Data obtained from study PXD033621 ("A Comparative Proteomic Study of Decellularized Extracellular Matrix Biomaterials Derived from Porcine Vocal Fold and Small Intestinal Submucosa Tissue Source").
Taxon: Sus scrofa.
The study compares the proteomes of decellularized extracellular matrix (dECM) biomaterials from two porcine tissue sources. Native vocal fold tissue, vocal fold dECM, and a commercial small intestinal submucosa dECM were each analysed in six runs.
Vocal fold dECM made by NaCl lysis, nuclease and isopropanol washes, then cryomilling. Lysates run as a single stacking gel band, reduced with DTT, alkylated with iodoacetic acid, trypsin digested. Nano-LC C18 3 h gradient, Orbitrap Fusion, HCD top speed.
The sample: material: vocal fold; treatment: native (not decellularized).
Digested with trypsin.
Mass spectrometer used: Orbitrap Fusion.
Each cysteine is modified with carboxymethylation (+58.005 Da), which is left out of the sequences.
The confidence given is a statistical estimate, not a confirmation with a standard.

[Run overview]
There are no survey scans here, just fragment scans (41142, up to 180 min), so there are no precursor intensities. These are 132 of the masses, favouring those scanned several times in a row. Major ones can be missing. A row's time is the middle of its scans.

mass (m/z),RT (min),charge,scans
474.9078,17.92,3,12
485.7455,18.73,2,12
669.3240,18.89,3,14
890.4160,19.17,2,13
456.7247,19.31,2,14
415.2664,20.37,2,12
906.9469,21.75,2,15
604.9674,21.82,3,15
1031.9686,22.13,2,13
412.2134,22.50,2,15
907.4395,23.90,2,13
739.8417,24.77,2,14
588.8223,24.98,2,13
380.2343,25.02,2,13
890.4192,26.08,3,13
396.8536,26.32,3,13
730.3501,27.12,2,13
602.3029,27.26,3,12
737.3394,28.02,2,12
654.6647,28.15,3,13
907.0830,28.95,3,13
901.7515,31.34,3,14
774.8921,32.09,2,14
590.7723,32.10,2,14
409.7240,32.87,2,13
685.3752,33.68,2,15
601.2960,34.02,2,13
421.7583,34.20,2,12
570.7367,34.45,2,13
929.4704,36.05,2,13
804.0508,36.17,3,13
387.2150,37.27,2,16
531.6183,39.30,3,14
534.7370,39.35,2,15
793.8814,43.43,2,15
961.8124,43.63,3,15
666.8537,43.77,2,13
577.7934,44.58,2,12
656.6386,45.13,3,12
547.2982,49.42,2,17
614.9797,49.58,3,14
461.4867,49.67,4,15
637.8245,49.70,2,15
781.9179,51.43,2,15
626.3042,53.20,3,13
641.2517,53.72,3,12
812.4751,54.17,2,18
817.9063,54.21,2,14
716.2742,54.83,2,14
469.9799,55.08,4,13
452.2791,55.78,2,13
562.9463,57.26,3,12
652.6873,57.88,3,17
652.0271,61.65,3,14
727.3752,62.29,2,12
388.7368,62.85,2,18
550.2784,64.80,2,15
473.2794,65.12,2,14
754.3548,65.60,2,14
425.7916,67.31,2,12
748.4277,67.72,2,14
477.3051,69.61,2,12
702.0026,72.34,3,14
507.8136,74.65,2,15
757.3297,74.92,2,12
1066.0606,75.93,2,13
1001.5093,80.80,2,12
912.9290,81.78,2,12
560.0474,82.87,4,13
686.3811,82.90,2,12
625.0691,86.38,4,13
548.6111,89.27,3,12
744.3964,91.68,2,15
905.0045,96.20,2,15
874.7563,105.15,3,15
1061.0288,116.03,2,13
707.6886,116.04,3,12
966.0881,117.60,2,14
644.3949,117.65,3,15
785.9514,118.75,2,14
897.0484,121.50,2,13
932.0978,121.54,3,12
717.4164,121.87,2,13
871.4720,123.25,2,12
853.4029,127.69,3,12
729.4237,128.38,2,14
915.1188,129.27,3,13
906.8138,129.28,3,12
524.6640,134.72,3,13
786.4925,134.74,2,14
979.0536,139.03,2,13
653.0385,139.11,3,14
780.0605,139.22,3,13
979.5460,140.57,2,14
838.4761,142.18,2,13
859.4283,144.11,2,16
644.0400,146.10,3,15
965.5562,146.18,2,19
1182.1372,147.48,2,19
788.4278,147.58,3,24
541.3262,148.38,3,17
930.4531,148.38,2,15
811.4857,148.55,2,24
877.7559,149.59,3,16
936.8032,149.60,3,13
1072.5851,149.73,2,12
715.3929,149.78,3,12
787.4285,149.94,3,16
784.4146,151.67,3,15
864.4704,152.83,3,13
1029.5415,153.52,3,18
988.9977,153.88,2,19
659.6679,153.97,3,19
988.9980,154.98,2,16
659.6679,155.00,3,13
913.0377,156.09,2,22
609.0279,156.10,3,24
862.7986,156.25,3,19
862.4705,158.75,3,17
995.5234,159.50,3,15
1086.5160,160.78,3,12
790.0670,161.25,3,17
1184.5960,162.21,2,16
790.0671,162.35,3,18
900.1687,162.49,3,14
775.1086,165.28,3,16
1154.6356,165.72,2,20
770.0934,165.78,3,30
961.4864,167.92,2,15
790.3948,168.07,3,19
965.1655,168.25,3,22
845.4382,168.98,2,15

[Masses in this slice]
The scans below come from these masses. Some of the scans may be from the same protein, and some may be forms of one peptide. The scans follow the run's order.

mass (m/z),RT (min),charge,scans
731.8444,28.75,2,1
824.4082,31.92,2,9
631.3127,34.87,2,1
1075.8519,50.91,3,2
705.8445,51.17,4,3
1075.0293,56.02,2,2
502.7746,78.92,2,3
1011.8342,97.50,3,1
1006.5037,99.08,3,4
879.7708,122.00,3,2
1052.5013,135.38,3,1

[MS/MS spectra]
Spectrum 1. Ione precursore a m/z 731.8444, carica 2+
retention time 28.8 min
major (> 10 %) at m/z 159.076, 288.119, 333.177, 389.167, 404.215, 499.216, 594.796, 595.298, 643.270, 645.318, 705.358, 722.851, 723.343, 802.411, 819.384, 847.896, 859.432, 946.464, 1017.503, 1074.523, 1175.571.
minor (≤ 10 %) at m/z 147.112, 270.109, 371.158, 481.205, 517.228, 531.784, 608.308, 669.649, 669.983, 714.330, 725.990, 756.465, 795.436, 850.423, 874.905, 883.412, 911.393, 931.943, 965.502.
Marked peaks:
* 147.112 = y1 +K
* 333.177 = y3 +GE
* 404.215 = y4 +A
* 608.308 = y6 +GF
* 705.358 = y7 +P
* 802.411 = y8 +P
* 859.432 = y9 +G
* 946.464 = y10 +S
* 1017.503 = y11 +A
* 1074.523 = y12 +G
* 1175.571 = y13 +T
* 159.076 = b2 +TG
* 288.119 = b3 +E
* 389.167 = b4 +T
* 517.228 = b6 +GA
* 270.109 = b3-H2O
* 371.158 = b4-H2O
* 499.216 = b6-H2O
* 643.270 = b8-H2O
Ranking:
1) TGETGASGPPGFAGEK - firm, 99%
Protein: Collagen type I alpha 2 chain (COL1A2, A0A8W4FM91)

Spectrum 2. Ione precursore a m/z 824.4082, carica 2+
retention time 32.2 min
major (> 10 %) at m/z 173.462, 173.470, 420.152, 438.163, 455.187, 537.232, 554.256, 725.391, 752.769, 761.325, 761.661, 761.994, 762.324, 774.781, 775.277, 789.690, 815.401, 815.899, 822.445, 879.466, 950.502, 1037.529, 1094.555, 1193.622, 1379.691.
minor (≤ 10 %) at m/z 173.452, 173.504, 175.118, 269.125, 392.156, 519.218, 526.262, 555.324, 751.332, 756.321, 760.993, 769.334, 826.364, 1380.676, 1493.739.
Marked peaks:
* 175.118 = y1 +R
* 555.324 = y5
* 725.391 = y7 +P(+15.99)G
* 822.445 = y8 +P
* 879.466 = y9 +G
* 950.502 = y10 +A
* 1037.529 = y11 +S
* 1094.555 = y12 +G
* 1193.622 = y13 +V
* 1379.691 = y15 +GE
* 1493.739 = y16 +N
* 269.125 = b3 +GPN
* 455.187 = b5 +GE
* 554.256 = b6 +V
* 826.364 = b10
* 438.163 = b5-NH3
* 537.232 = b6-NH3
* 751.332 = b9-H2O
* 526.262 = a6
* 815.401 = precursor-H2O^2
* 815.899 = precursor-NH3^2
Ranking:
1) GPNGEVGSAGPP(+15.99)GPP(+15.99)GLR - fair, 70%
2) another sequence or form - speculative, 30%
Protein: Collagen type I alpha 2 chain (COL1A2, A0A8W4FM91), if the peptide is right

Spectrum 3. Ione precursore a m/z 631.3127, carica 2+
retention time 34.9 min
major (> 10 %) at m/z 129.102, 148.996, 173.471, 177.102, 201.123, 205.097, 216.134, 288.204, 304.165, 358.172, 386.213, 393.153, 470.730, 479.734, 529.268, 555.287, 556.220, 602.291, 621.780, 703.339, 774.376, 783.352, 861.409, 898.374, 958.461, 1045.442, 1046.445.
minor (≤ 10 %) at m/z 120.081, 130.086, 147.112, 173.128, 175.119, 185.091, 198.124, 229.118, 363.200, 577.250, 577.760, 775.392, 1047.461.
Marked peaks:
* 175.119 = y1 +R
* 386.213 = y4 +PGG
* 602.291 = y6 +SE
* 703.339 = y7 +T
* 774.376 = y8 +A
* 861.409 = y9 +S
* 958.461 = y10 +P
* 479.734 = y10^2
* 529.268 = y11^2 +V
* 205.097 = b2 +GF
* 304.165 = b3 +V
* 470.730 = y10-H2O^2
* 177.102 = a2
* 185.091 = internal-PS
* 120.081 = imm. F
Ranking:
1) GFVPSATSEPGGR - firm, 99%
Protein: valine--tRNA ligase (A0A8D1LAQ7)

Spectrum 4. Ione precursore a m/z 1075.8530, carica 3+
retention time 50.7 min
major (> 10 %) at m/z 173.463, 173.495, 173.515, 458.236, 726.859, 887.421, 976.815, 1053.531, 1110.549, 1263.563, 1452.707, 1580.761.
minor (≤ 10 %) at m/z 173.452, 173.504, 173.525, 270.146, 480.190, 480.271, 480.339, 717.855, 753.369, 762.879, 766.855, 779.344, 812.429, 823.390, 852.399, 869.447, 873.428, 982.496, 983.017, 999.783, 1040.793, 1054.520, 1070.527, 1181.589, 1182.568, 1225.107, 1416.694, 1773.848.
Marked peaks:
* 458.236 = y4
* 812.429 = y8
* 869.447 = y9 +G
* 1053.531 = y11 +PS
* 1110.549 = y12 +G
* 1181.589 = y13 +A
* 1452.707 = y16 +P(+15.99)GT
* 726.859 = y16^2
* 1580.761 = y18 +GA
* 1263.563 = b14
* 766.855 = b17^2 +P(+15.99)GV
* 823.390 = b18^2 +L
* 1773.848 = b20 +GA
* 887.421 = b20^2
* 717.855 = y16-H2O^2
* 753.369 = y17-H2O^2
* 270.146 = internal-P(+15.99)GV
Ranking:
1) GPSGPP(+15.99)GPDGNKGEP(+15.99)GVLGAP(+15.99)GTAGPSGPSGLPGER - speculative, 30%
2) another sequence or form - fair, 70%
Protein: Collagen type I alpha 2 chain (COL1A2, A0A8W4FM91), if the peptide is right

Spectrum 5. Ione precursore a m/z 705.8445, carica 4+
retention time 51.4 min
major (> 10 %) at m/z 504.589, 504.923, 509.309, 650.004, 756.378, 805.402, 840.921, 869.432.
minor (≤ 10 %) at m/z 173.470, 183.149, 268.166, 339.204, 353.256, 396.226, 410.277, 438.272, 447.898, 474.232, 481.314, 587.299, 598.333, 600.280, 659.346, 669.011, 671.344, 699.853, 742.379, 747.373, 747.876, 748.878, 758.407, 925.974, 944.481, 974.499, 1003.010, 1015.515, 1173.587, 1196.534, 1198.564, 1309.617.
Marked peaks:
* 474.232 = y4
* 659.346 = y6 +GK
* 944.481 = y9 +GEV
* 1015.515 = y10 +A
* 1173.587 = y12 +GT
* 587.299 = y12^2
* 671.344 = y14^2 +PA
* 447.898 = y14^3
* 699.853 = y15^2 +G
* 756.378 = y16^2 +P(+15.99)
* 504.589 = y16^3
* 1196.534 = b13
* 1309.617 = b14 +L
* 747.373 = y16-H2O^2
* 600.280 = internal-PP(+15.99)GFQG
* 504.923 = y16^3 isotope
* 747.876 = y16-H2O^2 isotope
Ranking:
1) GEQGPAGPP(+15.99)GFQGLP(+15.99)GPAGTAGEVGKP(+15.99)GER - speculative, 35%
2) another sequence or form - fair, 65%
Protein: Collagen type I alpha 2 chain (COL1A2, A0A8W4FM91), if the peptide is right

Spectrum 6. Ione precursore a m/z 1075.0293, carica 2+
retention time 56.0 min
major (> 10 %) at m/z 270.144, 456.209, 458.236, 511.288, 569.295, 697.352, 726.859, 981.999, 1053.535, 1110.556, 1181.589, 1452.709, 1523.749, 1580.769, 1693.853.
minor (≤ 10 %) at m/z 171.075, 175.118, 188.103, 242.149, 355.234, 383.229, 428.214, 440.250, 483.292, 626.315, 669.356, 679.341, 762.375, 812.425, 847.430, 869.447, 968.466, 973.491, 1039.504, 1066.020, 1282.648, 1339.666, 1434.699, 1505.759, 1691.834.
Marked peaks:
* 175.118 = y1 +R
* 458.236 = y4 +PGE
* 812.425 = y8
* 869.447 = y9 +G
* 1053.535 = y11 +PS
* 1110.556 = y12 +G
* 1181.589 = y13 +A
* 1282.648 = y14 +T
* 1339.666 = y15 +G
* 1452.709 = y16 +P(+15.99)
* 726.859 = y16^2
* 1523.749 = y17 +A
* 762.375 = y17^2
* 1580.769 = y18 +G
* 1693.853 = y19 +L
* 847.430 = y19^2
* 981.999 = y22^2 +P(+15.99)GV
* 456.209 = b5
* 569.295 = b6 +L
* 626.315 = b7 +G
* 697.352 = b8 +A
* 968.466 = b11 +P(+15.99)GT
* 1039.504 = b12 +A
* 1434.699 = b17
* 1691.834 = b20 +SGL
* 973.491 = y22-NH3^2
* 679.341 = b8-H2O
* 428.214 = a5
* 669.356 = a8
* 1066.020 = precursor-H2O^2
* 171.075 = internal-P(+15.99)G
* 242.149 = internal-LGA
* 270.144 = internal-P(+15.99)GV
* 383.229 = internal-P(+15.99)GVL
* 440.250 = internal-P(+15.99)GVLG
* 511.288 = internal-P(+15.99)GVLGA
Ranking:
1) GEP(+15.99)GVLGAP(+15.99)GTAGPSGPSGLPGER - fair, 70%
2) another sequence or form - speculative, 30%
Protein: Collagen type I alpha 2 chain (COL1A2, A0A8W4FM91), if the peptide is right

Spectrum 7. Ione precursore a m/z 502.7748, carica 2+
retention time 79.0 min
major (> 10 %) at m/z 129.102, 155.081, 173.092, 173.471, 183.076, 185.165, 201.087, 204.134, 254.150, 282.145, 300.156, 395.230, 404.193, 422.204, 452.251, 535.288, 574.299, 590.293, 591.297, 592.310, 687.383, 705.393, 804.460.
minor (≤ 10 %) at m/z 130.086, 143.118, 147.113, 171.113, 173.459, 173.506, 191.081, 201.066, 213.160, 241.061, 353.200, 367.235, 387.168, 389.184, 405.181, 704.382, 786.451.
Marked peaks: -
Ranking: unknown

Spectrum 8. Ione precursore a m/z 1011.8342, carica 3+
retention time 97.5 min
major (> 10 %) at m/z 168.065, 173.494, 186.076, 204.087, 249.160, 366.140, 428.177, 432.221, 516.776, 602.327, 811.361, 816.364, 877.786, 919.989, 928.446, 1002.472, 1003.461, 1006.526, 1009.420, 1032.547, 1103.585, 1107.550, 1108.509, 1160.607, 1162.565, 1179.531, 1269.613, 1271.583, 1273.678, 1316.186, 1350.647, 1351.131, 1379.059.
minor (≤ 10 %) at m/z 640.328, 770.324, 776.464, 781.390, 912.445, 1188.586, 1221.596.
Marked peaks:
* 432.221 = y4
* 602.327 = y6 +GL
* 1032.547 = y10
* 516.776 = y10^2
* 1103.585 = y11 +A
* 1160.607 = y12 +G
* 1273.678 = y13 +L
* 919.989 = y19^2
* 428.177 = b5
* 770.324 = b9
Ranking:
1) GPSGEP(+15.99)GTAGPP(+15.99)GTP(+15.99)GPQGILGAP(+15.99)GFLGLP(+15.99)GSR - speculative, 25%
2) GPSGEPGTAGP(+15.99)P(+15.99)GTP(+15.99)GPQGILGAP(+15.99)GFLGLP(+15.99)GSR - speculative, 5%
3) another sequence or form - fair, 70%
Too few site-determining ions to place the modification firmly.
Protein: Collagen type I alpha 2 chain (COL1A2, A0A8W4FM91), if the peptide is right

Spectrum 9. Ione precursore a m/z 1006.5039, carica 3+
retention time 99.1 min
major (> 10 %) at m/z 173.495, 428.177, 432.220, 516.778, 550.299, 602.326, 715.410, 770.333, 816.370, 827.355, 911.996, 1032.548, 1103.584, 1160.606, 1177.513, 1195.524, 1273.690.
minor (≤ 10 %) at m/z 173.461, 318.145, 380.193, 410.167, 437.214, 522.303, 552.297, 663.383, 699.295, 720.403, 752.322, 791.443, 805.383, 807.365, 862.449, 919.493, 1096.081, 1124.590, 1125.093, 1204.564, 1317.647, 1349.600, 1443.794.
Marked peaks:
* 432.220 = y4
* 602.326 = y6 +GL
* 715.410 = y7 +L
* 919.493 = y9 +GF
* 1032.548 = y10 +P(+15.99)
* 516.778 = y10^2
* 1103.584 = y11 +A
* 552.297 = y11^2
* 1160.606 = y12 +G
* 1273.690 = y13 +L
* 1443.794 = y15 +GI
* 911.996 = y19^2
* 1096.081 = y23^2
* 1124.590 = y24^2 +G
* 428.177 = b5
* 699.295 = b8 +P(+15.99)GT
* 770.333 = b9 +A
* 827.355 = b10 +G
* 1195.524 = b14
* 1349.600 = b16 +PG
* 410.167 = b5-H2O
* 752.322 = b9-H2O
* 1177.513 = b14-H2O
* 318.145 = internal-P(+15.99)GF
* 380.193 = internal-PGPQ
* 437.214 = internal-PGPQG
* 550.299 = internal-PGPQGI
* 1125.093 = y24^2 isotope
Ranking:
1) GPSGEP(+15.99)GTAGPP(+15.99)GTPGPQGILGAP(+15.99)GFLGLP(+15.99)GSR - speculative, 35%
2) another sequence or form - fair, 65%
Protein: Collagen type I alpha 2 chain (COL1A2, A0A8W4FM91), if the peptide is right

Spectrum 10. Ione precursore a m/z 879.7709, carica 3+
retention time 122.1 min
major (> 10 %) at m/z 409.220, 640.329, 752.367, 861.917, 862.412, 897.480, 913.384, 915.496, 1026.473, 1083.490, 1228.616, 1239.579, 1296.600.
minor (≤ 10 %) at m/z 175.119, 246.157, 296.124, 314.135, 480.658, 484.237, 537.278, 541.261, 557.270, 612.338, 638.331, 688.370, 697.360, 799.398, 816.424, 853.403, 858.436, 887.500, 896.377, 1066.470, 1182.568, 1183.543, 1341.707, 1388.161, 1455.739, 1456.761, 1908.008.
Marked peaks:
* 175.119 = y1 +R
* 246.157 = y2 +A
* 409.220 = y3 +Y
* 537.278 = y4 +Q
* 638.331 = y5 +T
* 752.367 = y6 +N
* 913.384 = y7 +C
* 1026.473 = y8 +L
* 1083.490 = y9 +G
* 1182.568 = y10 +V
* 1239.579 = y11 +G
* 1296.600 = y12 +G
* 861.917 = y16^2
* 688.370 = b7
* 816.424 = b8 +Q
* 915.496 = b9 +V
* 1228.616 = b12 +PSE
* 1341.707 = b13 +L
* 1455.739 = b15 +GG
* 1066.470 = y9-NH3
* 853.403 = y16-NH3^2
* 557.270 = b6-H2O
* 799.398 = b8-NH3
* 897.480 = b9-H2O
* 887.500 = a9
* 296.124 = internal-PSE-H2O
* 314.135 = internal-PSE
* 541.261 = internal-PSELGG
* 862.412 = y16^2 isotope
Ranking:
1) ELGAFGLQVPSELGGVGLCNTQYAR - firm, 99%
Protein: Very long-chain specific acyl-CoA dehydrogenase, mitochondrial (ACADVL, A0A8D1QAI8)

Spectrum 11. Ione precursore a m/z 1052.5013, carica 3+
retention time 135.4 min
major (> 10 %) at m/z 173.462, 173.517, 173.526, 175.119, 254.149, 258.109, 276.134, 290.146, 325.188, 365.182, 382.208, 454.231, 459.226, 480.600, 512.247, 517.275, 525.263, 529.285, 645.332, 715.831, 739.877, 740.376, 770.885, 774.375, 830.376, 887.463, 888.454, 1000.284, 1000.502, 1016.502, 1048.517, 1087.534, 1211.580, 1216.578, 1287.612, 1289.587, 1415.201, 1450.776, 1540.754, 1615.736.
Marked peaks:
* 175.119 = y1 +R
* 290.146 = y2 +D
* 517.275 = y4 +NL
* 645.332 = y5 +Q
* 774.375 = y6 +E
* 887.463 = y7 +L
* 1016.502 = y8 +E
* 1087.534 = y9 +A
* 1216.578 = y10 +E
* 1287.612 = y11 +A
* 1540.754 = y14 +PGV
* 770.885 = y14^2
* 382.208 = b4
* 529.285 = b5 +F
* 1048.517 = b9
* 1211.580 = b10 +Y
* 1615.736 = b13 +FQE
* 365.182 = b4-NH3
* 512.247 = b5-NH3
* 254.149 = internal-PGV
* 258.109 = internal-QE
* 276.134 = internal-FQ
* 325.188 = internal-PGVA
* 454.231 = internal-PGVAE
* 459.226 = internal-PVFD
Ranking:
1) ANPVFDYQLYFQEPGVAEAELEQNLDR - firm, 99%
Protein: Bifunctional epoxide hydrolase 2 (EPHX2, Q6Q2C2)

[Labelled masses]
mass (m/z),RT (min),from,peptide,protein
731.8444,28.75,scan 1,TGETGASGPPGFAGEK,COL1A2
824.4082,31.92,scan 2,GPNGEVGSAGPP(+15.99)GPP(+15.99)GLR (uncertain),"COL1A2, if the peptide is right"
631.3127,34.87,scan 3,GFVPSATSEPGGR,valine--tRNA ligase (A0A8D1LAQ7)
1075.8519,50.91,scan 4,GPSGPP(+15.99)GPDGNKGEP(+15.99)GVLGAP(+15.99)GTAGPSGPSGLPGER (only a guess),"COL1A2, if the peptide is right"
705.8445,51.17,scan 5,GEQGPAGPP(+15.99)GFQGLP(+15.99)GPAGTAGEVGKP(+15.99)GER (only a guess),"COL1A2, if the peptide is right"
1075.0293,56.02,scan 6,GEP(+15.99)GVLGAP(+15.99)GTAGPSGPSGLPGER (uncertain),"COL1A2, if the peptide is right"
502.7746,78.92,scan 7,no label,-
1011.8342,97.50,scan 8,GPSGEP(+15.99)GTAGPP(+15.99)GTP(+15.99)GPQGILGAP(+15.99)GFLGLP(+15.99)GSR (only a guess),"COL1A2, if the peptide is right"
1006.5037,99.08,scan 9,GPSGEP(+15.99)GTAGPP(+15.99)GTPGPQGILGAP(+15.99)GFLGLP(+15.99)GSR (only a guess),"COL1A2, if the peptide is right"
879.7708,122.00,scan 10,ELGAFGLQVPSELGGVGLCNTQYAR,ACADVL
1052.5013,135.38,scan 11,ANPVFDYQLYFQEPGVAEAELEQNLDR,EPHX2